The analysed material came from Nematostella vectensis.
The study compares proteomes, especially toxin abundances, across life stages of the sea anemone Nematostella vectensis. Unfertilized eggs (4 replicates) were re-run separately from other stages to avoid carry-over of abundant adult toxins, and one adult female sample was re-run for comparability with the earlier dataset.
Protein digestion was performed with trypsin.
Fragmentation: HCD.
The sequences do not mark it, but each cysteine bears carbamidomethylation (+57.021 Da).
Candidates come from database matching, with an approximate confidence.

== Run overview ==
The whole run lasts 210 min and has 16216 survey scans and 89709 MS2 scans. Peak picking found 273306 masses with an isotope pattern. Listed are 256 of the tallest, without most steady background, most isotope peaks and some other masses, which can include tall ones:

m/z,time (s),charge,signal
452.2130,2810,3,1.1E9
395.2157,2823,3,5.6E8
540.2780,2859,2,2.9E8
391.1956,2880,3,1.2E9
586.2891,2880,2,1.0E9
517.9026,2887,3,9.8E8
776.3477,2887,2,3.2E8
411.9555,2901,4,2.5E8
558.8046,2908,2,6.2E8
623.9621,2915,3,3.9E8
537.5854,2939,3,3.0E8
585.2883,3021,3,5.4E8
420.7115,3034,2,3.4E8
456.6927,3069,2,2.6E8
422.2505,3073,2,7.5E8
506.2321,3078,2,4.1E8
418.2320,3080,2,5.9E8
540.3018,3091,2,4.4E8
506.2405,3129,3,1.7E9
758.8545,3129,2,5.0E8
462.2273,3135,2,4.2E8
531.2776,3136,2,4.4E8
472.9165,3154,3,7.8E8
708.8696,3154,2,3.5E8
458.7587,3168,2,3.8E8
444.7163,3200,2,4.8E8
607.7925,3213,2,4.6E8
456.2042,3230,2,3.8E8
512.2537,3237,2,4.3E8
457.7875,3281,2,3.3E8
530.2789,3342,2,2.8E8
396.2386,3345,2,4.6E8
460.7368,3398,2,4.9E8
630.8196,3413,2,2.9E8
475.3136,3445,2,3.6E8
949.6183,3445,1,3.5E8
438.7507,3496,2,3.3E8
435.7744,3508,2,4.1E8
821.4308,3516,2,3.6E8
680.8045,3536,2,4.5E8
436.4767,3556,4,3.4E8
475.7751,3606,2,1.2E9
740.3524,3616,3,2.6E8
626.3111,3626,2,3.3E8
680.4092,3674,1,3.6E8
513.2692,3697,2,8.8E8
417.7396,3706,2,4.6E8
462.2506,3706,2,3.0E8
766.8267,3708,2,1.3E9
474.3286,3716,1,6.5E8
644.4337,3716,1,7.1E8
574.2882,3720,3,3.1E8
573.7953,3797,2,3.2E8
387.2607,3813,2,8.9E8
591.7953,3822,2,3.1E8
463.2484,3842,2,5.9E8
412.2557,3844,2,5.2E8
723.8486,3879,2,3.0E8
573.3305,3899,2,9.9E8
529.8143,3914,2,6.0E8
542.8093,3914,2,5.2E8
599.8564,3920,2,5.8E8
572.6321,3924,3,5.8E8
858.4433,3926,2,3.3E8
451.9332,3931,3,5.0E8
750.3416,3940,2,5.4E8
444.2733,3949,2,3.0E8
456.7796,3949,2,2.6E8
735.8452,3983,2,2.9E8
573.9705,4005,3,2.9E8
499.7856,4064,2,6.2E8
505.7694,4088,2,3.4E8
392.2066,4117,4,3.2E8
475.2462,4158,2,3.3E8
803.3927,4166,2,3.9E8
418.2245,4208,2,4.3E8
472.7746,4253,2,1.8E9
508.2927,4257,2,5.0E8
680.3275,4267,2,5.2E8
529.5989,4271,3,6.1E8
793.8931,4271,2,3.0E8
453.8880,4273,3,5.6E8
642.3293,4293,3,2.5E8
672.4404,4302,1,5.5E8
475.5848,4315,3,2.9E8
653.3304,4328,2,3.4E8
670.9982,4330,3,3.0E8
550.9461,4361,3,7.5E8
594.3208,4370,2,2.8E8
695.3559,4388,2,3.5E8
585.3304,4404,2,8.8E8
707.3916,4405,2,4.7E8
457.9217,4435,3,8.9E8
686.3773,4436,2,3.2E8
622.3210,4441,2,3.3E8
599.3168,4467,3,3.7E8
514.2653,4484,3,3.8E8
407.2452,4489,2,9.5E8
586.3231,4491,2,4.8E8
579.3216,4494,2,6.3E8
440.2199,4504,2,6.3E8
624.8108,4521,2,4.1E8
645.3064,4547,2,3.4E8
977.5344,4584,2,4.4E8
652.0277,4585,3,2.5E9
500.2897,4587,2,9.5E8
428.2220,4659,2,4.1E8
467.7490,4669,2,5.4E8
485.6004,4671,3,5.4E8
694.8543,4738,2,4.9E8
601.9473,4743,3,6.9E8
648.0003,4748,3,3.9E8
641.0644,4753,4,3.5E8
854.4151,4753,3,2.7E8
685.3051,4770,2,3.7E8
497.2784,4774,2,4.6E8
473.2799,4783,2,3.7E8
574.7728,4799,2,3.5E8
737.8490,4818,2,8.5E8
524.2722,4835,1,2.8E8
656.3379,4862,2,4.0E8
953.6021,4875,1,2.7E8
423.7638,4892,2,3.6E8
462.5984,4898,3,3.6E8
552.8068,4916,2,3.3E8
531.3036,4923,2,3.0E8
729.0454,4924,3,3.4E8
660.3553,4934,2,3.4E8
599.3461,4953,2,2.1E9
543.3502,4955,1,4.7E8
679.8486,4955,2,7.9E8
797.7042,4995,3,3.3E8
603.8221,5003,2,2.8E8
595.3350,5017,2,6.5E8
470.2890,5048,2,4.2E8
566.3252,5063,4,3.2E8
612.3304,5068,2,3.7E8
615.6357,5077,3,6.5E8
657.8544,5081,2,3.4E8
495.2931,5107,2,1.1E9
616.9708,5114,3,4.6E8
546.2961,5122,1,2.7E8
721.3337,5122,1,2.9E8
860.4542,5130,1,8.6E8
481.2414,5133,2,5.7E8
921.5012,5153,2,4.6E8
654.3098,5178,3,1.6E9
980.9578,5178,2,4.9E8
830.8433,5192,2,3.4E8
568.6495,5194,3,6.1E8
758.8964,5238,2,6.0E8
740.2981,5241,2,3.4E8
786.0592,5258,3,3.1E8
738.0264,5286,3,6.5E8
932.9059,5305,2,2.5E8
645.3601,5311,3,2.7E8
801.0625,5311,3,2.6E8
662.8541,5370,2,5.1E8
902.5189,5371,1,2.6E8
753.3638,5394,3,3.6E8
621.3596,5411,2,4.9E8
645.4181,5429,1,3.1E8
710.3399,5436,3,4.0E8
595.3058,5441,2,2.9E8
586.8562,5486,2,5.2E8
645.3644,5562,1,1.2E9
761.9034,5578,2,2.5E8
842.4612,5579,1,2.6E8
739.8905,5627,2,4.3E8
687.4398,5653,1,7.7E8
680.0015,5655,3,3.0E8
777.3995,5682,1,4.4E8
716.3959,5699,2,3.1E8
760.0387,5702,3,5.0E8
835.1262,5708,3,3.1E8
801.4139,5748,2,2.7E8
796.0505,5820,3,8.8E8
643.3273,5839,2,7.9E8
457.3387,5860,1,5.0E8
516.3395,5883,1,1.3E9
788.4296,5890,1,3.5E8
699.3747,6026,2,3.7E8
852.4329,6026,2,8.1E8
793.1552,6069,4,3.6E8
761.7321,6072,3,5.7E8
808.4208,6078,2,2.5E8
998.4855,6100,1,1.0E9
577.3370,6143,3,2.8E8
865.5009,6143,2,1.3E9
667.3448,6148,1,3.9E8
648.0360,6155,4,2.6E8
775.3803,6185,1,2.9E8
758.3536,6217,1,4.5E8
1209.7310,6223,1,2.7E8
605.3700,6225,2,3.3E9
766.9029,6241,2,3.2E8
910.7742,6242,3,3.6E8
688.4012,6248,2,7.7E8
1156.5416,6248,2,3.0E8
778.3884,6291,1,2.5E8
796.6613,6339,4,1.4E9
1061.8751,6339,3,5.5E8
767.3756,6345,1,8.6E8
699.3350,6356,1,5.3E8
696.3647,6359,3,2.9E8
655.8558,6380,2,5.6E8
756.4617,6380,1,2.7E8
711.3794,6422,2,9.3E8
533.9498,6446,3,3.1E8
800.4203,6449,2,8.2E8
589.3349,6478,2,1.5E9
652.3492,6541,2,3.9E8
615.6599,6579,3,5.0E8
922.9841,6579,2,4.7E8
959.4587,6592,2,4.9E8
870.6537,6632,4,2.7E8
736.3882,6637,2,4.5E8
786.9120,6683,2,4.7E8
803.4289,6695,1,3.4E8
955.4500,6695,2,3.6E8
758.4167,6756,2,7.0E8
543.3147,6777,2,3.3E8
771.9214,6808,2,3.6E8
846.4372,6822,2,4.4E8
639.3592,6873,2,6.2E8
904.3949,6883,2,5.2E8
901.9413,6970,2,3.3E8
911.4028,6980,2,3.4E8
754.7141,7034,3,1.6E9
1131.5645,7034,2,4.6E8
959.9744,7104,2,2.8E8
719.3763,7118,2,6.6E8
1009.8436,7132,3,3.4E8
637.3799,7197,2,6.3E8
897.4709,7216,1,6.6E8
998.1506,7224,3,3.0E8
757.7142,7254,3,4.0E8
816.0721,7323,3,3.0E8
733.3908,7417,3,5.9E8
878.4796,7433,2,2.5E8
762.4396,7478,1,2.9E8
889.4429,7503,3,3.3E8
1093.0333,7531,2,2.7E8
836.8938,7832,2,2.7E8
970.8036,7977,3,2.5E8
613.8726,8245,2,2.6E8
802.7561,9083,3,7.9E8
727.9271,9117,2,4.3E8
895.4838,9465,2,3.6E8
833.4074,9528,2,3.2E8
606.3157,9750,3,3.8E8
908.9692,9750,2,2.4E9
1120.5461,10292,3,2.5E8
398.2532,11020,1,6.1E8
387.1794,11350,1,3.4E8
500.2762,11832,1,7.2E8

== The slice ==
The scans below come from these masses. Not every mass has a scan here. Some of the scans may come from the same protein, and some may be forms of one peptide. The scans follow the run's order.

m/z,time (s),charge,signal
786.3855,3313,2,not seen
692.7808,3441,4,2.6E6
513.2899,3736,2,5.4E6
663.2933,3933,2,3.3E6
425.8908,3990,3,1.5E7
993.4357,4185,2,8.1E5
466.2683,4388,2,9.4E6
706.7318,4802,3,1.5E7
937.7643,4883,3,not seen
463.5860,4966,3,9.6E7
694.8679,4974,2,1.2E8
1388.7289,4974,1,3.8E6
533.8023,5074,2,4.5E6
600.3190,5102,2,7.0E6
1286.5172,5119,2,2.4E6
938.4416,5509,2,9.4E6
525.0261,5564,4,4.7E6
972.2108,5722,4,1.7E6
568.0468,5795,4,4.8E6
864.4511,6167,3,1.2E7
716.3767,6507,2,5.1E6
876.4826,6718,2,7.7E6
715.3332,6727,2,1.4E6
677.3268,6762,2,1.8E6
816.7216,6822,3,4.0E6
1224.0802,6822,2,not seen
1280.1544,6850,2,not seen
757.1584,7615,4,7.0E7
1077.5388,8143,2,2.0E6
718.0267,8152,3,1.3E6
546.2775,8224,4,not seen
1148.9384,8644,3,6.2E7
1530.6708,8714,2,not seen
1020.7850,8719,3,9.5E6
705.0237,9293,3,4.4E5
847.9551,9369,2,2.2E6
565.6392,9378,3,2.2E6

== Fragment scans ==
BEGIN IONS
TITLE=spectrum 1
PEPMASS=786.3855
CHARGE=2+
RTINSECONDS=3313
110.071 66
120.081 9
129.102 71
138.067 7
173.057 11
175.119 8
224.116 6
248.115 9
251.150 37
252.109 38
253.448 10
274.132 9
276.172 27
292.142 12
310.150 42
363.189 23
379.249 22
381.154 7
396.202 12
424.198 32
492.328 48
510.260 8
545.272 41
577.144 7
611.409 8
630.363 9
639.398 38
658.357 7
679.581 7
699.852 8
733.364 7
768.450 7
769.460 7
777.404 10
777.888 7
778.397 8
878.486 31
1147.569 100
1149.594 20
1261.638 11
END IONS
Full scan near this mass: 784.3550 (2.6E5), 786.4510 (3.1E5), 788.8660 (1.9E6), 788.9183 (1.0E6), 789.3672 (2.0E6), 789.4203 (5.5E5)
Assignments: 110.071 immonium H; 120.081 immonium F; 175.119 y1; 276.172 y2; 292.142 b3-H2O; 310.150 b3; 396.202 a4; 424.198 b4; 630.363 y6; 699.852 y13^2+; 878.486 y8; 1147.569 y11; 1261.638 y12
Best hit: ATHNPGDTFPLGSTR picked at isotope +1 (fairly confident)

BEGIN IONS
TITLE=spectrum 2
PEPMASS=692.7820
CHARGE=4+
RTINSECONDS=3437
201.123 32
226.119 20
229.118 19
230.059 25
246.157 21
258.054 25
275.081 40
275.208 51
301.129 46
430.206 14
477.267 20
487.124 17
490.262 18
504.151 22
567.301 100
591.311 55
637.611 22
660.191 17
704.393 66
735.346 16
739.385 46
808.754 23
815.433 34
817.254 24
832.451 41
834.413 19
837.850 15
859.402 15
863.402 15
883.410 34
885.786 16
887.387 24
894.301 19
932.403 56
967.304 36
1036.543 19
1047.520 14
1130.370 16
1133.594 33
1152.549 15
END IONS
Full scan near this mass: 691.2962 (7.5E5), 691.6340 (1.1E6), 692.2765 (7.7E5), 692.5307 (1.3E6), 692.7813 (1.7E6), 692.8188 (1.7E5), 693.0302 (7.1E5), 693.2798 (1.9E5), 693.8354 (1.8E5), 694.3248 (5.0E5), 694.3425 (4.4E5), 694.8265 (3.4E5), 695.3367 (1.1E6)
Assignments: 258.054 b2-NH3; 275.081 b2; 275.208 y2; 301.129 int. YH; 430.206 int. PGFQ; 477.267 y4; 487.124 b4-NH3; 490.262 y8^2+; 504.151 b4; 567.301 y10^2+; 591.311 y5; 704.393 y6; 815.433 y7-NH3; 817.254 b13^2+; 832.451 y7; 885.786 b15-NH3^2+; 894.301 b15^2+; 1036.543 y9; 1133.594 y10
Best hit: CNNDYGSYHCSCDPGFQLNSDKK picked at isotope +2 (fairly confident)

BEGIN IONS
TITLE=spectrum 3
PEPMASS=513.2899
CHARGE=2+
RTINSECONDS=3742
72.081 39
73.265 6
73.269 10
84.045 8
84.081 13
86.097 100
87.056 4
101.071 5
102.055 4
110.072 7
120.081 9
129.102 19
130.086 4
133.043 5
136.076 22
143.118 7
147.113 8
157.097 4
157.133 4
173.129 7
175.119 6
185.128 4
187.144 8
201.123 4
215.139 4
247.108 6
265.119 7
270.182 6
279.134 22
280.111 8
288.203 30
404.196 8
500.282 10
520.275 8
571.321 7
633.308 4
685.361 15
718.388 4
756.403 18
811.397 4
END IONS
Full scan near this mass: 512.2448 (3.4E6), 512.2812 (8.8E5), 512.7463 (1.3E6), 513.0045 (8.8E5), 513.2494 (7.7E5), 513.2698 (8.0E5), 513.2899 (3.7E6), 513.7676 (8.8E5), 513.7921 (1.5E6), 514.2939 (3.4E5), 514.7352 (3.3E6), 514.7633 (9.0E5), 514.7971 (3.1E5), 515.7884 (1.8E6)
Assignments: 72.081 immonium V; 86.097 immonium L/I; 87.056 immonium N; 129.102 a2; 157.097 b2; 157.133 int. IA-CO; 175.119 y1; 185.128 int. IA; 270.182 b3; 288.203 y2; 500.282 y4; 571.321 y5; 685.361 y6; 756.403 y7
Best hit: VGIANAPDIR (confident)

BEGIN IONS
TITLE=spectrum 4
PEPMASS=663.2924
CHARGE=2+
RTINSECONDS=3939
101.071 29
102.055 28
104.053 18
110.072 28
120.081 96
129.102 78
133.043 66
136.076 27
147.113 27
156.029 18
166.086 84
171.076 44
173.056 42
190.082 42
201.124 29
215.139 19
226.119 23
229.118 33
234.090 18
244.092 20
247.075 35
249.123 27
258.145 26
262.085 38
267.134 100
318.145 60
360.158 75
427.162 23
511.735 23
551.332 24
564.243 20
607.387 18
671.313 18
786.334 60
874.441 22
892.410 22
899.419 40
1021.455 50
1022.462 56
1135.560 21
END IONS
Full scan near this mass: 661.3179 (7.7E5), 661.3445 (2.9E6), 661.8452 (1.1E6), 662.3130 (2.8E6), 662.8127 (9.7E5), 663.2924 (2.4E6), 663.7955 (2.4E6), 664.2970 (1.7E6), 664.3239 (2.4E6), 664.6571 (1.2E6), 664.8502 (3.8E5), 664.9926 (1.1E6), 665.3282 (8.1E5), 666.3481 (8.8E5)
Assignments: 120.081 immonium F; 133.043 immonium C(cam); 166.086 y1; 226.119 b2-H2O; 249.123 y2-H2O; 267.134 y2; 427.162 y3; 671.313 b7; 786.334 b8; 899.419 b9
Best hit: DKAGNNADICTF (fairly confident)

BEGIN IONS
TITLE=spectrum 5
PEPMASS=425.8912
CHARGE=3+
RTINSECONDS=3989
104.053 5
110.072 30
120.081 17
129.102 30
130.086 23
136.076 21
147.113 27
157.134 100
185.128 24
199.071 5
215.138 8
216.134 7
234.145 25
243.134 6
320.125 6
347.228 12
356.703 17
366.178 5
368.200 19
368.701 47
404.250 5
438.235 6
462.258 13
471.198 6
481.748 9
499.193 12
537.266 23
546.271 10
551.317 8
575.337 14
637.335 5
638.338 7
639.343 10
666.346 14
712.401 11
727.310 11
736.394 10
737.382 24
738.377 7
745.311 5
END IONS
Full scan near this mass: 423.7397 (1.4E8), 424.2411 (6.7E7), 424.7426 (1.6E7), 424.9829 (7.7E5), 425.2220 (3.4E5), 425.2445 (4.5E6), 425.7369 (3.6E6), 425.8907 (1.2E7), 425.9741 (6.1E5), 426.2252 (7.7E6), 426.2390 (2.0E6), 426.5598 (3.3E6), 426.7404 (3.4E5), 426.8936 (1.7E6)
Assignments: 110.072 immonium H; 129.102 y1-H2O; 130.086 y1-NH3; 136.076 immonium Y; 147.113 y1; 157.134 a2; 185.128 b2; 215.138 int. LE-CO; 216.134 y2-H2O; 234.145 y2; 243.134 int. LE; 347.228 y3; 356.703 y6^2+; 366.178 int. HID; 438.235 y7^2+; 462.258 y4; 481.748 y8^2+; 537.266 y9-H2O^2+; 546.271 y9^2+; 575.337 y5; 712.401 y6
Best hit: ALESYHIDLSK (confident)

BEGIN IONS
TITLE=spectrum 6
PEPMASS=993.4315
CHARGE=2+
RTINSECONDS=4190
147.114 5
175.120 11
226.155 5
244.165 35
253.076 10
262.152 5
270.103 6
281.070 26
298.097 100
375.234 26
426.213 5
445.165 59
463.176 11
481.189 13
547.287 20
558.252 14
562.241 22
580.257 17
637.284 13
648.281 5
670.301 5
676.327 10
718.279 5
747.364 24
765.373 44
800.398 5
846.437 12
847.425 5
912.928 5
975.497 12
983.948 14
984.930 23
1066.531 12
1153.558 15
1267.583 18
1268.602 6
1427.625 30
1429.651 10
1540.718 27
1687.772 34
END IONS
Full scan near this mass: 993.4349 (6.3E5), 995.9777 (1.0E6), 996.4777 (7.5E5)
Assignments: 175.120 y1; 262.152 y2; 270.103 a2; 298.097 b2; 375.234 y3; 445.165 b3; 547.287 y5; 558.252 b4; 676.327 y6; 718.279 b5; 747.364 y7; 846.437 y8; 912.928 y16^2+; 983.948 precursor-H2O^2+; 1066.531 y10; 1153.558 y11; 1267.583 y12; 1427.625 y13; 1540.718 y14; 1687.772 y15
Best hit: CHFLCNSGYVAEGDLSR picked at isotope +1 (confident)

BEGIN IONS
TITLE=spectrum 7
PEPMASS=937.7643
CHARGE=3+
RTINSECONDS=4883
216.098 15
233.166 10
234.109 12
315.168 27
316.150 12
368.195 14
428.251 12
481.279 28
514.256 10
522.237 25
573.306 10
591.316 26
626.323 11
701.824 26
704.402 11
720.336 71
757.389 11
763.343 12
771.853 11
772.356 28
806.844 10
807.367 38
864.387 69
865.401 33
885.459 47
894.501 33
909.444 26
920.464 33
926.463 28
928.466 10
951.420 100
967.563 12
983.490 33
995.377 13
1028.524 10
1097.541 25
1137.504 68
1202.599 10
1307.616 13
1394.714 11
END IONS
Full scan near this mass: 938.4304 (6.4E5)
Assignments: 216.098 int. NT; 522.237 y4; 626.323 b6; 720.336 y6; 807.367 y7; 864.387 y8; 909.444 b9-NH3; 926.463 b9; 951.420 y9; 1137.504 y10; 1307.616 y12
Best hit: LPENTANSVTCQSTGLWSGSPTSCQK picked at isotope +1 (fairly confident)

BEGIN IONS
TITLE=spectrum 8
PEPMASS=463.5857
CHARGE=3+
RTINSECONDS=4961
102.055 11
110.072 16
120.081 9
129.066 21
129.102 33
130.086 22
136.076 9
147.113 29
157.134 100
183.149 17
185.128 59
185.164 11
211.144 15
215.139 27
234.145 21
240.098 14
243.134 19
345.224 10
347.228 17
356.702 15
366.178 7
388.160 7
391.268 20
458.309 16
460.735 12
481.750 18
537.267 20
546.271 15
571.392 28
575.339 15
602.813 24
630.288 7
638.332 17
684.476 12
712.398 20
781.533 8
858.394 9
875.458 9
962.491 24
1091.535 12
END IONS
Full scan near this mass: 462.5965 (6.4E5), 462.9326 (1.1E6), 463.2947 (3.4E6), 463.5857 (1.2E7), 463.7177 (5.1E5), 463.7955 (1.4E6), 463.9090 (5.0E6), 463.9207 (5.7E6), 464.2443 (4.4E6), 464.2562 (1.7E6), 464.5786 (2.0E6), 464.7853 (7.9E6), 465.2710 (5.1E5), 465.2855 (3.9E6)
Compared with scan 5, the neutral mass is about 113.08 Da heavier. The peaks in common include that scan's y1, y2, y3, y5, y6, y6^2+, y8^2+ and y9^2+.
Assignments: 102.055 immonium E; 110.072 immonium H; 129.102 y1-H2O; 130.086 y1-NH3; 136.076 immonium Y; 147.113 y1; 157.134 a2; 185.128 b2; 215.139 int. LE-CO; 234.145 y2; 243.134 int. LE; 347.228 y3; 356.702 y6^2+; 366.178 int. HID; 388.160 int. SYH; 481.750 y8^2+; 537.267 y9-H2O^2+; 546.271 y9^2+; 575.339 y5; 602.813 y10^2+; 638.332 y11^2+; 712.398 y6; 875.458 y7; 962.491 y8; 1091.535 y9
Best hit: LALESYHIDLSK (confident)

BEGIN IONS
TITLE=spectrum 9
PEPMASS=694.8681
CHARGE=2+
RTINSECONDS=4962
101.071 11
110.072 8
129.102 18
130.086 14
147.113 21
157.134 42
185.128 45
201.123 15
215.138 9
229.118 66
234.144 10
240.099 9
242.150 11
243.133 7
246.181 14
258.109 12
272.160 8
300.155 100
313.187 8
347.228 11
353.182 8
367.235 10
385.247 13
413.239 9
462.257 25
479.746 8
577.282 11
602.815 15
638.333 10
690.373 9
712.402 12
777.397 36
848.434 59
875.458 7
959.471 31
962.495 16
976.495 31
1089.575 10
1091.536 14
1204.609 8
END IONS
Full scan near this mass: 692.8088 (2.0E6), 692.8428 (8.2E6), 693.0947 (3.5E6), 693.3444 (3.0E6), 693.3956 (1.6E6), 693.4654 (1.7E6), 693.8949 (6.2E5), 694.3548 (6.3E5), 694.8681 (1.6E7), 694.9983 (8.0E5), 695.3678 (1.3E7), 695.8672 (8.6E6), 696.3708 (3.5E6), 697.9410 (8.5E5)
Same neutral mass as scan 8, in a different charge state and at about the same time. Recurring here: scan 8's y2, y3, y6, y7, y8, y9, y10^2+ and y11^2+.
Assignments: 110.072 immonium H; 129.102 y1-H2O; 130.086 y1-NH3; 147.113 y1; 157.134 a2; 185.128 b2; 234.144 y2; 347.228 y3; 462.257 y4; 602.815 y10^2+; 638.333 y11^2+; 712.402 y6; 875.458 y7; 962.495 y8; 1091.536 y9; 1204.609 y10
Best hit: LALESYHIDLSK (fairly confident)

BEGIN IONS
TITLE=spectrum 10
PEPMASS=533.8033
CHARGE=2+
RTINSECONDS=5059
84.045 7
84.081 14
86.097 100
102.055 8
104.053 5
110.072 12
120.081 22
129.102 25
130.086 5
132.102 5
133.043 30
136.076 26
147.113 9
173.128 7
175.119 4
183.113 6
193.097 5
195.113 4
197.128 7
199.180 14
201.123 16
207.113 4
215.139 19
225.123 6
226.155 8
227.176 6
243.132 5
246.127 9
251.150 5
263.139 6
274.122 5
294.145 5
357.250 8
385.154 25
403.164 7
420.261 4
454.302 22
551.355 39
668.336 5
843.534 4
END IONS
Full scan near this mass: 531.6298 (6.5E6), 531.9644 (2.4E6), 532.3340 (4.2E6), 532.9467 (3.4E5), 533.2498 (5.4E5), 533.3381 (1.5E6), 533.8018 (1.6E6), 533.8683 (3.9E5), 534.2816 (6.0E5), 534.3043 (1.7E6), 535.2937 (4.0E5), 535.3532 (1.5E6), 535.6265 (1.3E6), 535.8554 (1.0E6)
Assignments: 84.045 immonium E-H2O; 84.081 immonium K-NH3; 86.097 immonium L/I; 102.055 a1; 132.102 y1; 133.043 immonium C(cam); 195.113 int. PP; 215.139 a2; 225.123 b2-H2O; 226.155 int. PK; 243.132 b2; 246.127 int. LC-CO; 274.122 int. LC; 357.250 y3; 385.154 b3-H2O; 403.164 b3; 420.261 int. PPPK; 454.302 y4; 551.355 y5
Best hit: ELCLPPPKL (confident)

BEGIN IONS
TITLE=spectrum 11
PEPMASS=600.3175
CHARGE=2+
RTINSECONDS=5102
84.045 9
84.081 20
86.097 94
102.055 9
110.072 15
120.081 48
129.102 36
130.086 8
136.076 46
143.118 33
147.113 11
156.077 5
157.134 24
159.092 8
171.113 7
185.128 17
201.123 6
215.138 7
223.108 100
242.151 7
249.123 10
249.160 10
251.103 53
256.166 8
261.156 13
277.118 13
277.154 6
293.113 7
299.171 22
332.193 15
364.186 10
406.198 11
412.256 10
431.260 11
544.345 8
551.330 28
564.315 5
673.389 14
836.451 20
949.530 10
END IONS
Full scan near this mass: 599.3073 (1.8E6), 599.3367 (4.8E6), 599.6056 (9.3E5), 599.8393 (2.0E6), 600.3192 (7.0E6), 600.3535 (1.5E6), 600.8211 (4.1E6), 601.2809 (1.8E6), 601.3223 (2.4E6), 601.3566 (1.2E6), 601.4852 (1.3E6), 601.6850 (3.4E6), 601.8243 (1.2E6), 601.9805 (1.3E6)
Assignments: 84.045 immonium E-H2O; 84.081 immonium K-NH3; 86.097 immonium L/I; 102.055 immonium E; 129.102 y1-H2O; 130.086 y1-NH3; 136.076 immonium Y; 143.118 int. VA-CO; 147.113 y1; 171.113 int. VA; 223.108 a2; 249.160 int. YL-CO; 251.103 b2; 261.156 y2; 277.154 int. YL; 293.113 int. YE; 332.193 y3; 364.186 b3; 406.198 int. LYE; 431.260 y4; 544.345 y5; 673.389 y6; 836.451 y7; 949.530 y8
Best hit: SYLYEIVANK (confident)

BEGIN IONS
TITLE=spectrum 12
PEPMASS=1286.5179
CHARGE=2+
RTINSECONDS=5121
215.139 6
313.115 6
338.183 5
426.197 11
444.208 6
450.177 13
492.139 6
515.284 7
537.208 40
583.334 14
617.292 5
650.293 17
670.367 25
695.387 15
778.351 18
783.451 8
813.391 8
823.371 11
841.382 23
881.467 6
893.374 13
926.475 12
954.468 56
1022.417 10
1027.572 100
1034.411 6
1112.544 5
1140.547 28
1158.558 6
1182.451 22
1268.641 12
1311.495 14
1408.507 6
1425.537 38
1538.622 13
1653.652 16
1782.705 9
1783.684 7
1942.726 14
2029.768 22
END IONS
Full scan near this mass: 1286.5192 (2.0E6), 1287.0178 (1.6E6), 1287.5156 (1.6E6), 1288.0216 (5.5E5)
Assignments: 444.208 int. DQLS; 450.177 y3; 492.139 int. SCED; 537.208 y4; 650.293 y5; 778.351 y6; 893.374 y7; 1022.417 y8; 1034.411 b10; 1182.451 y9; 1311.495 y10; 1408.507 y11-NH3; 1425.537 y11; 1538.622 y12; 1653.652 y13; 1782.705 y14; 1942.726 y15; 2029.768 y16
Best hit: VSADGLSCEDINECEDQLSCDR (confident)

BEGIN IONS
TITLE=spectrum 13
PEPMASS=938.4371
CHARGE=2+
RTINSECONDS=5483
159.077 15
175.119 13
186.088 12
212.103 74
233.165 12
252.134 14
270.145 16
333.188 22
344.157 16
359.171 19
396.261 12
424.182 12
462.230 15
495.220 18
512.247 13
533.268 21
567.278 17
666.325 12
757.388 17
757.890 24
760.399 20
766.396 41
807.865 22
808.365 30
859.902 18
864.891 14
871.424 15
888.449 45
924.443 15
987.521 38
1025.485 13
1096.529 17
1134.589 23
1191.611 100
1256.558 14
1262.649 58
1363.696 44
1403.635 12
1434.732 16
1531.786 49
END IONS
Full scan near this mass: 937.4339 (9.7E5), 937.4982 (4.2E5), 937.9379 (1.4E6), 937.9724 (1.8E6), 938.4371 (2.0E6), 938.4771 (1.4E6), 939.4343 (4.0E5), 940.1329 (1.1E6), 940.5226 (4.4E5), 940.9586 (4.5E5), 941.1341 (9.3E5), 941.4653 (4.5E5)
Assignments: 233.165 a2; 567.278 y4; 807.865 y14^2+; 808.365 y14^2+ iso1; 924.443 y8; 1025.485 y9; 1096.529 y10; 1256.558 y11; 1403.635 y12
Best hit: LFPNFCATSGNVYQEK picked at isotope +1 (leaning); or LFPN(deam)FCATSGNVYQEK (doubtful)

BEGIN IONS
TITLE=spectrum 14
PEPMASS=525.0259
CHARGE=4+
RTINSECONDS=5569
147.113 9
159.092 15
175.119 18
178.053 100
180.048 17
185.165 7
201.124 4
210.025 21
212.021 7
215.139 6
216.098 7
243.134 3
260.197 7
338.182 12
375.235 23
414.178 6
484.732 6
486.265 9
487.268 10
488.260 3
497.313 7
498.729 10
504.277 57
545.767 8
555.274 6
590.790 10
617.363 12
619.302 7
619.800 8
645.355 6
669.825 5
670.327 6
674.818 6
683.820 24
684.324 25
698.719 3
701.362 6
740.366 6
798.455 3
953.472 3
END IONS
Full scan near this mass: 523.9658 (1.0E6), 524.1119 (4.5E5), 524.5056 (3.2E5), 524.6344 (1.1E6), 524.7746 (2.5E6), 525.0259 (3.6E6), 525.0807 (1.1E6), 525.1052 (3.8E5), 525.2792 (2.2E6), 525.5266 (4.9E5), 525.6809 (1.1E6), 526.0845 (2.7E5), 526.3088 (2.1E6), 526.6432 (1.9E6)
Assignments: 175.119 y1; 338.182 int. HSI; 375.235 y3; 414.178 b3; 486.265 y4-H2O; 498.729 b9^2+; 504.277 y4; 555.274 b10^2+; 590.790 b11^2+; 617.363 y5; 619.302 b12^2+; 619.800 b12^2+ iso1; 674.818 b13-H2O^2+; 683.820 b13^2+; 684.324 b13^2+ iso1; 740.366 b14^2+
Best hit: FEHSIGTSHLAGELLESIR picked at isotope +1 (confident)

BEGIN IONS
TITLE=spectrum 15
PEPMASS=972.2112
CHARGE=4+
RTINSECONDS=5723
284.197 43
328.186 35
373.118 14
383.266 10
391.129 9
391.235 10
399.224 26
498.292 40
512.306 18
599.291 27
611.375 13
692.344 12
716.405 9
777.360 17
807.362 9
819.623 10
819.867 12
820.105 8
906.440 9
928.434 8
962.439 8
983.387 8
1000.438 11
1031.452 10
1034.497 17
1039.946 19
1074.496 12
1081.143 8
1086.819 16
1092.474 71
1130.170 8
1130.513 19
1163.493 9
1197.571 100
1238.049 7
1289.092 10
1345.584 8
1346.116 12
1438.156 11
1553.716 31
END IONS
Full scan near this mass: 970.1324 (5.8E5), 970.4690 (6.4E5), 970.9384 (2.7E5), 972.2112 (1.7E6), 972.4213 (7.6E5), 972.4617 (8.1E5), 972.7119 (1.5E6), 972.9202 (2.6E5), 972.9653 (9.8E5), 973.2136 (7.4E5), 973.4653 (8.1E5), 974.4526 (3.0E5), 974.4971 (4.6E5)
Assignments: 284.197 b3; 328.186 int. IVD; 383.266 b4; 498.292 b5; 599.291 y11^2+; 611.375 b6; 692.344 y6; 807.362 y7; 906.440 y8; 928.434 y16^2+; 1092.474 y30^3+; 1130.170 y31^3+; 1130.513 y31^3+ iso1; 1197.571 y11; 1238.049 y22^2+; 1438.156 y26^2+
Best hit: AVIVDLPSSEGQNTAQEFGSHCTFIPGHVDSESEIK (fairly confident)

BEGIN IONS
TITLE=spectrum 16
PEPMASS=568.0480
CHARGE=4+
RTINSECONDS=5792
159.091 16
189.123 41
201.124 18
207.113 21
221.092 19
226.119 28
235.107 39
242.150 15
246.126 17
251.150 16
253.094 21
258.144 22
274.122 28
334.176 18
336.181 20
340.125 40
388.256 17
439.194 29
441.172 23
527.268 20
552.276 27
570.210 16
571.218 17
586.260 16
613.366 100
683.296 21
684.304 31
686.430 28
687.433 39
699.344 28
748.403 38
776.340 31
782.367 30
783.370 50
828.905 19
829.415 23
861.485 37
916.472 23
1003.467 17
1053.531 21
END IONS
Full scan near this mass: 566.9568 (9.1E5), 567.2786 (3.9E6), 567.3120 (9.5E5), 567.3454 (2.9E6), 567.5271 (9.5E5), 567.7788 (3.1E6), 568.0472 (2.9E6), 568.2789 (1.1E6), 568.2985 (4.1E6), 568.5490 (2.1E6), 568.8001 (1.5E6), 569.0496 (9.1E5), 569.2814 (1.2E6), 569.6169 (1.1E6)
Assignments: 201.124 b2; 258.144 y2-NH3; 340.125 int. SDH; 388.256 y3; 439.194 int. FYQ; 441.172 int. HSTD; 527.268 y9^2+; 552.276 b5; 613.366 y5; 699.344 b6; 828.905 b14^2+; 829.415 b14^2+ iso1; 916.472 y8; 1053.531 y9
Best hit: LSDHVFYQILHSTDPQLQK (fairly confident)

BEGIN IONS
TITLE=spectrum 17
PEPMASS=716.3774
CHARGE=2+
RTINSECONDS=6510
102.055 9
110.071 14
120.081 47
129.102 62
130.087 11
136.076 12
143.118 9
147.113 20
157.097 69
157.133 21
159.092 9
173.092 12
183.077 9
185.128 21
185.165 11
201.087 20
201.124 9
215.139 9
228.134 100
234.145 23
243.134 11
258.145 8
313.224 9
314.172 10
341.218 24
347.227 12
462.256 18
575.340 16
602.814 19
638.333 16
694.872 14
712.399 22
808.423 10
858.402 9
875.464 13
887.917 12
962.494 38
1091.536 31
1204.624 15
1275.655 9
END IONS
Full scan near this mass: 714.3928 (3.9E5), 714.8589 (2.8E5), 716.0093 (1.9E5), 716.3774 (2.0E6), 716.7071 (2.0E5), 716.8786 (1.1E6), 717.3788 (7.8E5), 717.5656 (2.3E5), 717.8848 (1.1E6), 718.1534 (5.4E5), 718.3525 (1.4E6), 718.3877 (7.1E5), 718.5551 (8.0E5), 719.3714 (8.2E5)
Compared with scan 8, this peptide measures about 43.00 Da heavier. The peaks in common include scan 8's y3, y5, y6, y7, y8, y9, y10^2+ and y11^2+. Shifted by that mass: scan 8's b2 to 228.134.
Assignments: 102.055 immonium E; 110.071 immonium H; 129.102 a1; 130.087 y1-NH3; 136.076 immonium Y; 147.113 y1; 157.097 b1; 157.133 int. AL-CO; 185.128 int. AL; 201.124 int. LS; 215.139 int. LE-CO; 228.134 b2; 234.145 y2; 243.134 int. LE; 313.224 a3; 314.172 int. ALE; 341.218 b3; 347.227 y3; 462.256 y4; 575.340 y5; 602.814 y10^2+; 638.333 y11^2+; 712.399 y6; 875.464 y7; 962.494 y8; 1091.536 y9; 1204.624 y10; 1275.655 y11
Best hit: (carb)-LALESYHIDLSK (fairly confident)

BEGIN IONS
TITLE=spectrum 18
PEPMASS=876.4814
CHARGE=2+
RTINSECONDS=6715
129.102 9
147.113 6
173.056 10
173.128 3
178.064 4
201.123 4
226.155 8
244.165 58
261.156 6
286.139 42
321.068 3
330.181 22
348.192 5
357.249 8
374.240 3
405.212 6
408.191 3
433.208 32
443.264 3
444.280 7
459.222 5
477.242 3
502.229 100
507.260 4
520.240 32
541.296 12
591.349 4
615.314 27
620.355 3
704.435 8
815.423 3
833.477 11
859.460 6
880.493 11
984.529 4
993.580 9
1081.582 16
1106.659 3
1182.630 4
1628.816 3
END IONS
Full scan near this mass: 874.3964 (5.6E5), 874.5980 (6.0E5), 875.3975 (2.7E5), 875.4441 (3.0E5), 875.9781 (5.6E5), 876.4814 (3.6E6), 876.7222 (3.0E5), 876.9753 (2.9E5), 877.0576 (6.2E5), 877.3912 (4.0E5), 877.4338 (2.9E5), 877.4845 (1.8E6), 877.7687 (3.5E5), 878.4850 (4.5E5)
Assignments: 129.102 y1-H2O; 147.113 y1; 173.128 a2; 201.123 b2; 261.156 y2; 374.240 y3; 880.493 y7; 993.580 y8; 1106.659 y9
Best hit: ISSNDQILPYFVINK picked at isotope +1 (fairly confident)

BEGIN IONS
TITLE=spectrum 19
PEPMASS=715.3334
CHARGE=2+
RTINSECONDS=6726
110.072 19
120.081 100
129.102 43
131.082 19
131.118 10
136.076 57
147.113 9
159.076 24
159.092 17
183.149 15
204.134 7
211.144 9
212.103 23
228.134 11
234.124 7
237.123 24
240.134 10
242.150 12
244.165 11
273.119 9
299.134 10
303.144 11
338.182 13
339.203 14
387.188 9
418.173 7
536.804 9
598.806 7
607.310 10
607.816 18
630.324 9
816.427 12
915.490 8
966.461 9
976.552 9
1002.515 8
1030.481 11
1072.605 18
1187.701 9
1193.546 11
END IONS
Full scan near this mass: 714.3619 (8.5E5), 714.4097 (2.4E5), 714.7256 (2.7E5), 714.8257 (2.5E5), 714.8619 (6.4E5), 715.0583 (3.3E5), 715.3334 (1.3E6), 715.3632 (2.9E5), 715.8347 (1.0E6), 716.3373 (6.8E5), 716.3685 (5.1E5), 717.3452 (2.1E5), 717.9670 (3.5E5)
Assignments: 120.081 immonium F; 131.082 a2; 136.076 immonium Y; 159.076 b2; 159.092 immonium W; 237.123 y2; 244.165 a3; 387.188 b4; 1030.481 b9; 1193.546 b10
Best hit: TGIDVDKWDYFA (tentative)

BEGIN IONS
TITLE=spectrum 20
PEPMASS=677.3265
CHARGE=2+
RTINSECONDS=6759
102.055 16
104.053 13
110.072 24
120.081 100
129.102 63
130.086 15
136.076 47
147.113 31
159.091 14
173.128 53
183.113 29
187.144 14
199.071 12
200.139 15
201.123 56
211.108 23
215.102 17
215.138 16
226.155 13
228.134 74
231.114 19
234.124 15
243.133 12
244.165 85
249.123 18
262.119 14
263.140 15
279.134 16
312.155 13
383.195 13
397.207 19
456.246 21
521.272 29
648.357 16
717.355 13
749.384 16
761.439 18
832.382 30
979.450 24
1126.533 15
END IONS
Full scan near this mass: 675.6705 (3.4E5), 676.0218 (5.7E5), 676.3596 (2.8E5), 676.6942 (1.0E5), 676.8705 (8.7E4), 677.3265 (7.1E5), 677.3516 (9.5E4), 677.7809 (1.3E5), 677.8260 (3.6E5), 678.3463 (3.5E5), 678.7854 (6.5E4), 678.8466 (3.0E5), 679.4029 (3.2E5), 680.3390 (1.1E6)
Assignments: 120.081 immonium F; 129.102 y1-H2O; 130.086 y1-NH3; 147.113 y1; 200.139 a2; 211.108 b2-NH3; 226.155 y2-H2O; 228.134 b2; 234.124 int. NF-CO; 244.165 y2; 262.119 int. NF; 456.246 y4; 717.355 y6; 832.382 y7; 979.450 y8
Best hit: LNFFDFNPDPK (confident)

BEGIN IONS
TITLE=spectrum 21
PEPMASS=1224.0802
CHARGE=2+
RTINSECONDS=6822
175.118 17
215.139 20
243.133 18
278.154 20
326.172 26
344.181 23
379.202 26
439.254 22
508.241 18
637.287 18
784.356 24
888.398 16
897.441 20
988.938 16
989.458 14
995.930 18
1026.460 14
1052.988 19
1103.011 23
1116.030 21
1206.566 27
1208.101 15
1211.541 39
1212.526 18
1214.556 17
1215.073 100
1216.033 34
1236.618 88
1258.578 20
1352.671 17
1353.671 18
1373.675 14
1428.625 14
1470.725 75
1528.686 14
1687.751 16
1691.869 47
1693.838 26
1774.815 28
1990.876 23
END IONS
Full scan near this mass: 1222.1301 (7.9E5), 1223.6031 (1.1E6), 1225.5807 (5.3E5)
Assignments: 215.139 a2; 243.133 b2; 278.154 y2; 326.172 b3-H2O; 344.181 b3; 379.202 y3; 439.254 b4-H2O; 508.241 y4; 637.287 y5; 784.356 y6; 897.441 y7; 995.930 y17^2+; 1103.011 y19^2+; 1211.541 b11; 1215.073 precursor-H2O^2+; 1236.618 y10; 1373.675 y11; 1470.725 y12; 1687.751 y14; 1774.815 y15; 1990.876 y17
Best hit: ELTLSESGCPHPLELFEETMK (confident)

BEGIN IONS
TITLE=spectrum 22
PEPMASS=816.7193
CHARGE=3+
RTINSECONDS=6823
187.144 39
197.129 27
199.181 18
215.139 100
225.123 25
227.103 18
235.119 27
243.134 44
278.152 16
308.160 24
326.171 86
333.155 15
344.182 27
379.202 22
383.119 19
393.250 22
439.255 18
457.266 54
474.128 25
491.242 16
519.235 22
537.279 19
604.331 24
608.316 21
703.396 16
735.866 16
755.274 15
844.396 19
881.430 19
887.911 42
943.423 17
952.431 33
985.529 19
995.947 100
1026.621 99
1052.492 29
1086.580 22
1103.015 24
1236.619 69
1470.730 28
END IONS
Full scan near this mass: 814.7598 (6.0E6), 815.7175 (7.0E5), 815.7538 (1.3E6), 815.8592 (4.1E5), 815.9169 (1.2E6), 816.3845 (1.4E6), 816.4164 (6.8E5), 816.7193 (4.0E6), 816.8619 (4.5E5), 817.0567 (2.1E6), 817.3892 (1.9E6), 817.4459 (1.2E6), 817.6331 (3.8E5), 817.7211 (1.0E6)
Assignments: 215.139 a2; 225.123 b2-H2O; 235.119 int. PH; 243.134 b2; 278.152 y2; 326.171 b3-H2O; 344.182 b3; 379.202 y3; 439.255 b4-H2O; 457.266 b4; 735.866 y12^2+; 844.396 y14^2+; 887.911 y15^2+; 943.423 y16-H2O^2+; 952.431 y16^2+; 995.947 y17^2+; 1052.492 y18^2+; 1103.015 y19^2+; 1236.619 y10; 1470.730 y12
Best hit: ELTLSESGCPHPLELFEETMK picked at isotope +1 (confident)

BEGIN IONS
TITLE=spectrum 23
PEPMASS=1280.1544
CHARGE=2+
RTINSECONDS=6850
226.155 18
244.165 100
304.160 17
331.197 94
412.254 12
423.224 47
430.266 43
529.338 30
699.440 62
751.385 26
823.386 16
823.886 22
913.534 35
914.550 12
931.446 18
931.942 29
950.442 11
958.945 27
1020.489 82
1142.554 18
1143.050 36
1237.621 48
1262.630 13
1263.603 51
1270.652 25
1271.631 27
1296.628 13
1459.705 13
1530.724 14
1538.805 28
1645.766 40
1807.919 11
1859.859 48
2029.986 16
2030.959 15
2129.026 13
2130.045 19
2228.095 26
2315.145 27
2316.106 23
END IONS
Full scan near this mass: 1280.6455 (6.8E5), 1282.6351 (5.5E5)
Assignments: 226.155 y2-H2O; 244.165 y2; 331.197 y3; 412.254 y4-H2O; 430.266 y4; 529.338 y5; 699.440 y7; 751.385 b7; 823.386 b15^2+; 823.886 b15^2+ iso1; 913.534 y9; 950.442 b18-NH3^2+; 958.945 b18^2+; 1020.489 b10; 1270.652 precursor-H2O^2+; 1296.628 b12; 1459.705 b13; 1530.724 b14; 1538.805 y14; 1645.766 b15; 1807.919 y17; 1859.859 b17; 2029.986 b19; 2129.026 b20; 2130.045 b20 iso1; 2228.095 b21; 2315.145 b22
Best hit: FAGATFRPGDYLYADVDGIVVSPK picked at isotope +1 (confident)

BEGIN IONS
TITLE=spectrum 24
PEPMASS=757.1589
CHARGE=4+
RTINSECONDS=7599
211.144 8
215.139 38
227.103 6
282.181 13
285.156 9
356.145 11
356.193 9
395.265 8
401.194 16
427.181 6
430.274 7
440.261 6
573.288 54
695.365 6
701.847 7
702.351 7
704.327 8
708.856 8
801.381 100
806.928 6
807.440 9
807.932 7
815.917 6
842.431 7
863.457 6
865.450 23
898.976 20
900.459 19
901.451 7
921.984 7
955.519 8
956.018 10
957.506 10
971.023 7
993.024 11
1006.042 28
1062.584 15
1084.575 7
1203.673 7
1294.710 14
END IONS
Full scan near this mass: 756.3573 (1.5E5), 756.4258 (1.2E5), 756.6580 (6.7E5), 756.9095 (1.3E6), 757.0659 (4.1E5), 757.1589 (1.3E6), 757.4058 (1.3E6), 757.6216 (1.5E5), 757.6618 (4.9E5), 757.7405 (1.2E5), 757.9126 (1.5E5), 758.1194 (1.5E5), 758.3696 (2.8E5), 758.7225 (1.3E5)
Assignments: none made
Best hit: no peptide assigned

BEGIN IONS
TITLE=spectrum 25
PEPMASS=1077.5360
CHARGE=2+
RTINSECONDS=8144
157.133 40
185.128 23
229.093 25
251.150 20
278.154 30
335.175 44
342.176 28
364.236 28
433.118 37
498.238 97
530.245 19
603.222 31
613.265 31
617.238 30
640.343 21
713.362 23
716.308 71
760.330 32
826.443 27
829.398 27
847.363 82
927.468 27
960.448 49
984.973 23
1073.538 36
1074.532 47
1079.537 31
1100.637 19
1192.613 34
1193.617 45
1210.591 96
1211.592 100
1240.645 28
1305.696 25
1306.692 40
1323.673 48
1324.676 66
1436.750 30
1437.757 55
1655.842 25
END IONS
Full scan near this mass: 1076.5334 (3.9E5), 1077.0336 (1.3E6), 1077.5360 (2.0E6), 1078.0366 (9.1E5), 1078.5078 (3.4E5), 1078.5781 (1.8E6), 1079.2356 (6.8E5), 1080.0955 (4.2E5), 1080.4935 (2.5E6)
Assignments: 157.133 a2; 185.128 b2; 251.150 int. IH; 278.154 y2; 335.175 y3; 364.236 int. IIH; 433.118 int. DSDD; 498.238 y4; 613.265 y5; 617.238 b6; 716.308 b7; 760.330 y6; 829.398 b8; 847.363 y7; 960.448 y8; 1073.538 y9; 1079.537 b10; 1192.613 b11; 1193.617 b11 iso1; 1210.591 y10; 1211.592 y10 iso1; 1305.696 b12; 1306.692 b12 iso1; 1323.673 y11; 1324.676 y11 iso1; 1436.750 y12; 1437.757 y12 iso1
Best hit: AIDSDDVIIHLISFDYGMK picked at isotope +2 (confident)

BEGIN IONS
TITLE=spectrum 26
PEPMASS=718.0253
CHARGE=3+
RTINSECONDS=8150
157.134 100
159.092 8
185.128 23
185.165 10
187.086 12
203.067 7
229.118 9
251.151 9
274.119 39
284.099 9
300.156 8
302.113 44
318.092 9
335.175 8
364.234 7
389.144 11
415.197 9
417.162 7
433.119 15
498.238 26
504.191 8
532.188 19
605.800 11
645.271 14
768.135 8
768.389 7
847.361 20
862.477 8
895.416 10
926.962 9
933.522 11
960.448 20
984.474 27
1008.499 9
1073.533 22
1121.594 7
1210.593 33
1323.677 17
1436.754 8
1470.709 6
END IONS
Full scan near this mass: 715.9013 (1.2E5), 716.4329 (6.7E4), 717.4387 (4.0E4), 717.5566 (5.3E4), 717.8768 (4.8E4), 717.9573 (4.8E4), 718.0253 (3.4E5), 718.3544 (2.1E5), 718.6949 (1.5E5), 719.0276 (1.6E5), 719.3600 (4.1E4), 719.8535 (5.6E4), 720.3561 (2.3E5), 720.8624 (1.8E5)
Assignments: 157.134 a2; 185.128 b2; 203.067 int. DS; 229.118 int. ID; 251.151 int. IH; 300.156 b3; 318.092 int. DSD; 335.175 y3; 364.234 int. IIH; 417.162 int. SDDV; 433.119 int. DSDD; 498.238 y4; 605.800 y10^2+; 847.361 y7; 926.962 y16^2+; 960.448 y8; 984.474 y17^2+; 1073.533 y9; 1210.593 y10; 1323.677 y11; 1436.754 y12
Best hit: AIDSDDVIIHLISFDYGMK (confident)

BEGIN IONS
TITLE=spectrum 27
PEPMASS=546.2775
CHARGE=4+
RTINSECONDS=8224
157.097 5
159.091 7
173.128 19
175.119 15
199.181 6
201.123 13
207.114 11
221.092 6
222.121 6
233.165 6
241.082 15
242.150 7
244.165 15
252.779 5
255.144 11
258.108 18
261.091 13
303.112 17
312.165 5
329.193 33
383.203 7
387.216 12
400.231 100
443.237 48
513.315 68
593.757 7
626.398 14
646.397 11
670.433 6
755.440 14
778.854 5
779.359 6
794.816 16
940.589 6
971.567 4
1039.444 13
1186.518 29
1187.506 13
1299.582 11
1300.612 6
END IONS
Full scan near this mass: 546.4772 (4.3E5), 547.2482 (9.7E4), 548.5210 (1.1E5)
Assignments: 173.128 int. LS-CO; 175.119 y1; 201.123 int. LS; 221.092 b2; 242.150 int. IQ; 255.144 y2-NH3; 258.108 int. QE; 261.091 int. ME; 312.165 y3-NH3; 329.193 y3; 383.203 y4-NH3; 400.231 y4; 513.315 y5; 593.757 b10^2+; 626.398 y6; 755.440 y7; 778.854 b13^2+; 779.359 b7; 1039.444 b9; 1186.518 b10; 1299.582 b11
Best hit: YGLSDKDMEFIQELIAGPR (confident)

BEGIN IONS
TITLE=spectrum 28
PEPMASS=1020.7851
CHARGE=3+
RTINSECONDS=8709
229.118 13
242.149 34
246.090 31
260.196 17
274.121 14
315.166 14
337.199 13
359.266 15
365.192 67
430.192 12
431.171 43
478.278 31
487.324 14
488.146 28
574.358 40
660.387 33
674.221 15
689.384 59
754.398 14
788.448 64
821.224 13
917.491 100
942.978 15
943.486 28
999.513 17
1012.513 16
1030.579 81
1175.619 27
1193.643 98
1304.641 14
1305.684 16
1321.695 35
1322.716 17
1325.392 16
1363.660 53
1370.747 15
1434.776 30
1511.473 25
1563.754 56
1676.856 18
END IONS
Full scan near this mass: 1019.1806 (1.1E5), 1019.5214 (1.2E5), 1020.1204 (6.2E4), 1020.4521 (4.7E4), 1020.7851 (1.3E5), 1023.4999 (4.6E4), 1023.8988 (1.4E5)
Assignments: 229.118 int. EV; 242.149 int. LQ; 246.090 b2; 260.196 y2; 315.166 int. SQV; 359.266 y3; 430.192 int. VDSQ; 431.171 b4; 487.324 y4; 488.146 int. PDCD; 574.358 y5; 674.221 int. PDCDW; 689.384 y6; 788.448 y7; 821.224 b7-NH3; 917.491 y8; 1030.579 y9; 1175.619 y10-H2O; 1193.643 y10; 1321.695 y11; 1325.392 b11; 1434.776 y12; 1511.473 b12
Best hit: NMNACCSPDCDWLLQYLEVDSQVIK picked at isotope +2 (confident)

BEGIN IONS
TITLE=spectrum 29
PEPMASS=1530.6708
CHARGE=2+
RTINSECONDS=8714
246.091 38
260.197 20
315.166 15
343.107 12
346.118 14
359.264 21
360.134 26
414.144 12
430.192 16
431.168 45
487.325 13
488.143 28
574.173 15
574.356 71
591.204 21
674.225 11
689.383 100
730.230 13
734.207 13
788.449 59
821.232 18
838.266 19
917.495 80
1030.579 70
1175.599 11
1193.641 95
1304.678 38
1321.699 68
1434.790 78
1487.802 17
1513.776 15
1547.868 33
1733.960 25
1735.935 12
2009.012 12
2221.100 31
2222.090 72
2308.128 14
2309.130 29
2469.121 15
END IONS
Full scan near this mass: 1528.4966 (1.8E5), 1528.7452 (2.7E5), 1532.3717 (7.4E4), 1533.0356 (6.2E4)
Assignments: 246.091 b2; 260.197 y2; 315.166 int. SQV; 343.107 b3-NH3; 346.118 int. NAC; 359.264 y3; 360.134 b3; 414.144 b4-NH3; 430.192 int. VDSQ; 431.168 b4; 487.325 y4; 488.143 int. PDCD; 574.173 b5-NH3; 574.356 y5; 591.204 b5; 674.225 int. PDCDW; 689.383 y6; 734.207 b6-NH3; 788.449 y7; 821.232 b7-NH3; 838.266 b7; 917.495 y8; 1030.579 y9; 1193.641 y10; 1304.678 y11-NH3; 1321.699 y11; 1434.790 y12; 1547.868 y13; 1733.960 y14; 2009.012 y16; 2221.100 y18; 2222.090 y18 iso1; 2308.128 y19; 2309.130 y19 iso1
Best hit: NMNACCSPDCDWLLQYLEVDSQVIK picked at isotope +2 (confident)

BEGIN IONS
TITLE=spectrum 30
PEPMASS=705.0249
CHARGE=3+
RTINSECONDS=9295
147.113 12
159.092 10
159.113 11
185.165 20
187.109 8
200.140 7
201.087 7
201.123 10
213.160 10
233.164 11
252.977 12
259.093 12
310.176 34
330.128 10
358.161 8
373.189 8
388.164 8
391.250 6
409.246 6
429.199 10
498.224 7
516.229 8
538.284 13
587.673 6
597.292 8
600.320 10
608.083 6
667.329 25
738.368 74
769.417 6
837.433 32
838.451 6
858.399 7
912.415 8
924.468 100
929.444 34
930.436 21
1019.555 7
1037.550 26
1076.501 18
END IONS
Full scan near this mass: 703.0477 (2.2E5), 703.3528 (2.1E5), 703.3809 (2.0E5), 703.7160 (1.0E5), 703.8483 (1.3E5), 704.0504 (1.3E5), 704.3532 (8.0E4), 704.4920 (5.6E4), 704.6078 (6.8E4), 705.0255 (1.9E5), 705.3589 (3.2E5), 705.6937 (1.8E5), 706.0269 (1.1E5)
Assignments: 147.113 y1; 159.113 int. SV-CO; 185.165 a2; 187.109 int. SV; 201.087 int. EA; 201.123 int. IS; 213.160 b2; 259.093 int. EE; 310.176 y2; 330.128 int. EEA; 358.161 int. EEV; 373.189 b3; 388.164 int. LCN; 409.246 y3; 429.199 int. VAEE; 538.284 y4; 600.320 b5; 667.329 y5; 738.368 y6; 837.433 y7; 858.399 b7; 912.415 b8-NH3; 924.468 y8; 929.444 b8; 1019.555 y9-H2O; 1037.550 y9; 1076.501 b9
Best hit: VLCNIEEAFISVAEEVYK (confident)

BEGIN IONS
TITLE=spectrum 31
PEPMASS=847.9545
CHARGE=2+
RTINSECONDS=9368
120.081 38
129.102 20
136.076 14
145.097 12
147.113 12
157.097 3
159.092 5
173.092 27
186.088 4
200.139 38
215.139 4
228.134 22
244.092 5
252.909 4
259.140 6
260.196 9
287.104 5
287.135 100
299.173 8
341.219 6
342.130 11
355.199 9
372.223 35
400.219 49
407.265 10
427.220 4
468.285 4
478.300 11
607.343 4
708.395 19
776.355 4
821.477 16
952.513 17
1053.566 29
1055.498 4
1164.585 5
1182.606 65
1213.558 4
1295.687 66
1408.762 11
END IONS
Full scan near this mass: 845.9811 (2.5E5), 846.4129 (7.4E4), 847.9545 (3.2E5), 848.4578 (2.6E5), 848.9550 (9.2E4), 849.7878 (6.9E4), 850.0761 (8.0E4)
Assignments: 120.081 immonium F; 129.102 y1-H2O; 145.097 a2; 147.113 y1; 173.092 b2; 186.088 int. AN; 200.139 int. NI-CO; 215.139 int. IT; 228.134 int. NI; 259.140 a3; 260.196 y2; 287.135 b3; 299.173 int. ANI; 341.219 int. NII; 372.223 a4; 400.219 b4; 407.265 y3; 478.300 y4; 607.343 y5; 708.395 y6; 821.477 y7; 952.513 y8; 1053.566 y9; 1164.585 y10-H2O; 1182.606 y10; 1295.687 y11; 1408.762 y12
Best hit: TANIIETMITEAFLK (confident)

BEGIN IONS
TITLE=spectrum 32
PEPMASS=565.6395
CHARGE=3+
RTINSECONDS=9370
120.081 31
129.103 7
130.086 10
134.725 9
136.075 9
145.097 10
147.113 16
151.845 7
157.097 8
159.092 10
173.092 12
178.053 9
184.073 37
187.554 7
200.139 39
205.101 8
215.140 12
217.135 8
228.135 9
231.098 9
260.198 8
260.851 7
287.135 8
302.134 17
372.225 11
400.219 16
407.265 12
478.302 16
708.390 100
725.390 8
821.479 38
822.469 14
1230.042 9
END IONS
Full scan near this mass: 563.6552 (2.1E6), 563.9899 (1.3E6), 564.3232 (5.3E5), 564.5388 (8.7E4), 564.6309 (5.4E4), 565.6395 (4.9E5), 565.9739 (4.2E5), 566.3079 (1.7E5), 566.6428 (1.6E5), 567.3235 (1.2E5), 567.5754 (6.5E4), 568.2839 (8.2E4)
The same neutral mass as scan 31, in a different charge state and at about the same time. Recurring here: scan 31's b3, b4, y1, y2, y3, y4, y6 and y7.
Assignments: 120.081 immonium F; 129.103 y1-H2O; 130.086 y1-NH3; 145.097 a2; 147.113 y1; 173.092 b2; 200.139 int. NI-CO; 215.140 int. IT; 228.135 int. NI; 231.098 int. ET; 260.198 y2; 287.135 b3; 302.134 int. TEA; 372.225 a4; 400.219 b4; 407.265 y3; 478.302 y4; 708.390 y6; 821.479 y7
Best hit: TANIIETMITEAFLK (confident)

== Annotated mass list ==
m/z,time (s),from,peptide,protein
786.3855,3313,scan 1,ATHNPGDTFPLGSTR picked at isotope +1,Uncharacterized protein (A7SBC1)
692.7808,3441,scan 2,CNNDYGSYHCSCDPGFQLNSDKK picked at isotope +2,Uncharacterized protein (A7SBC1)
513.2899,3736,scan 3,VGIANAPDIR,Deoxynucleoside triphosphate triphosphohydrolase SAMHD1 (A7SLH5)
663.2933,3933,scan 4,DKAGNNADICTF,Uncharacterized protein (A7SBC1)
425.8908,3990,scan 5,ALESYHIDLSK,Uncharacterized protein (A7SU27)
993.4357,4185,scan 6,CHFLCNSGYVAEGDLSR picked at isotope +1,Uncharacterized protein (A7SBC1)
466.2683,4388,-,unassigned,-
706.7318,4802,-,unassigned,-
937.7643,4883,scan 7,LPENTANSVTCQSTGLWSGSPTSCQK picked at isotope +1,Uncharacterized protein (A7SBC1)
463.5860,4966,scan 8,LALESYHIDLSK,Uncharacterized protein (A7SU27)
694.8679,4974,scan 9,LALESYHIDLSK,Uncharacterized protein (A7SU27)
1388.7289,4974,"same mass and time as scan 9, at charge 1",LALESYHIDLSK,Uncharacterized protein (A7SU27)
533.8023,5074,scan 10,ELCLPPPKL,4-hydroxy-4-methyl-2-oxoglutarate aldolase (A7STJ3)
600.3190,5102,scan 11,SYLYEIVANK,Deoxynucleoside triphosphate triphosphohydrolase SAMHD1 (A7SLH5)
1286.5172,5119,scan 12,VSADGLSCEDINECEDQLSCDR,Uncharacterized protein (A7SBC1)
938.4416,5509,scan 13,LFPNFCATSGNVYQEK picked at isotope +1 (uncertain),Uncharacterized protein (A7SBC1)
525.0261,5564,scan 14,FEHSIGTSHLAGELLESIR picked at isotope +1,Deoxynucleoside triphosphate triphosphohydrolase SAMHD1 (A7SLH5)
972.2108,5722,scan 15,AVIVDLPSSEGQNTAQEFGSHCTFIPGHVDSESEIK,Uncharacterized protein (A7RVM1)
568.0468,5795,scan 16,LSDHVFYQILHSTDPQLQK,Deoxynucleoside triphosphate triphosphohydrolase SAMHD1 (A7SLH5)
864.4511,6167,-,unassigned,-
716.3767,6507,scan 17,(carb)-LALESYHIDLSK,Uncharacterized protein (A7SU27)
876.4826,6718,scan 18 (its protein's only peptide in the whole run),ISSNDQILPYFVINK picked at isotope +1,Uncharacterized protein (A7S7I5) (rests on one peptide)
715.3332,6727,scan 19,TGIDVDKWDYFA (uncertain),"Deoxynucleoside triphosphate triphosphohydrolase SAMHD1 (A7SLH5), if the peptide is right"
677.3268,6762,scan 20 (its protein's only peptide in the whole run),LNFFDFNPDPK,Uncharacterized protein (A7S7I5) (rests on one peptide)
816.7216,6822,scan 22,ELTLSESGCPHPLELFEETMK picked at isotope +1,Uncharacterized protein (A7RVM1)
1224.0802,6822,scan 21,ELTLSESGCPHPLELFEETMK,Uncharacterized protein (A7RVM1)
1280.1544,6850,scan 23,FAGATFRPGDYLYADVDGIVVSPK picked at isotope +1,4-hydroxy-4-methyl-2-oxoglutarate aldolase (A7STJ3)
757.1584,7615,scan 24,unassigned,-
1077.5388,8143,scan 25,AIDSDDVIIHLISFDYGMK picked at isotope +2,Deoxynucleoside triphosphate triphosphohydrolase SAMHD1 (A7SLH5)
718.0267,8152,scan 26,AIDSDDVIIHLISFDYGMK,Deoxynucleoside triphosphate triphosphohydrolase SAMHD1 (A7SLH5)
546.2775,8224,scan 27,YGLSDKDMEFIQELIAGPR,Deoxynucleoside triphosphate triphosphohydrolase SAMHD1 (A7SLH5)
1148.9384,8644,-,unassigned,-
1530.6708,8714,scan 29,NMNACCSPDCDWLLQYLEVDSQVIK picked at isotope +2,Uncharacterized protein (A7SU27)
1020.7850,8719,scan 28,NMNACCSPDCDWLLQYLEVDSQVIK picked at isotope +2,Uncharacterized protein (A7SU27)
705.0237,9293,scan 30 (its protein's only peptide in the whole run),VLCNIEEAFISVAEEVYK,Ras-related protein Rab-39B (A7SVV1) (rests on one peptide)
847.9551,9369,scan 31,TANIIETMITEAFLK,Deoxynucleoside triphosphate triphosphohydrolase SAMHD1 (A7SLH5)
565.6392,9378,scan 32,TANIIETMITEAFLK,Deoxynucleoside triphosphate triphosphohydrolase SAMHD1 (A7SLH5)

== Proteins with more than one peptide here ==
- Scans 1, 2, 4, 6, 7, 12 and 13: 7 peptides of Uncharacterized protein (NEMVEDRAFT_v1g209643, A7SBC1). These scans cover residues 191-212, 259-281, 420-445, 459-491, 634-648 and 655-666 of its 1015 residues.
- Scans 3, 11, 14, 16, 25, 26, 27, 31 and 32: 7 peptides of Deoxynucleoside triphosphate triphosphohydrolase SAMHD1 (NEMVEDRAFT_v1g246030, A7SLH5). These scans cover residues 10-19, 171-189, 263-281, 302-311, 385-399, 429-447 and 499-517 of its 619 residues. Scan 19 may belong here too.
- Scans 5, 8, 9, 17, 28 and 29: 3 peptides of Uncharacterized protein (NEMVEDRAFT_v1g247411, A7SU27). These scans cover residues 71-82 and 117-141 of its 146 residues.
- Scans 10 and 23: 2 peptides of 4-hydroxy-4-methyl-2-oxoglutarate aldolase (NEMVEDRAFT_v1g131218, A7STJ3). These scans cover residues 133-165 of its 165 residues.
- Scans 15, 21 and 22: 2 peptides of Uncharacterized protein (NEMVEDRAFT_v1g163219, A7RVM1). These scans cover residues 32-67 and 93-113 of its 254 residues.
- Scans 18 and 20: 2 peptides of Uncharacterized protein (NEMVEDRAFT_v1g167395, A7S7I5). These scans cover residues 224-234 and 313-327 of its 463 residues.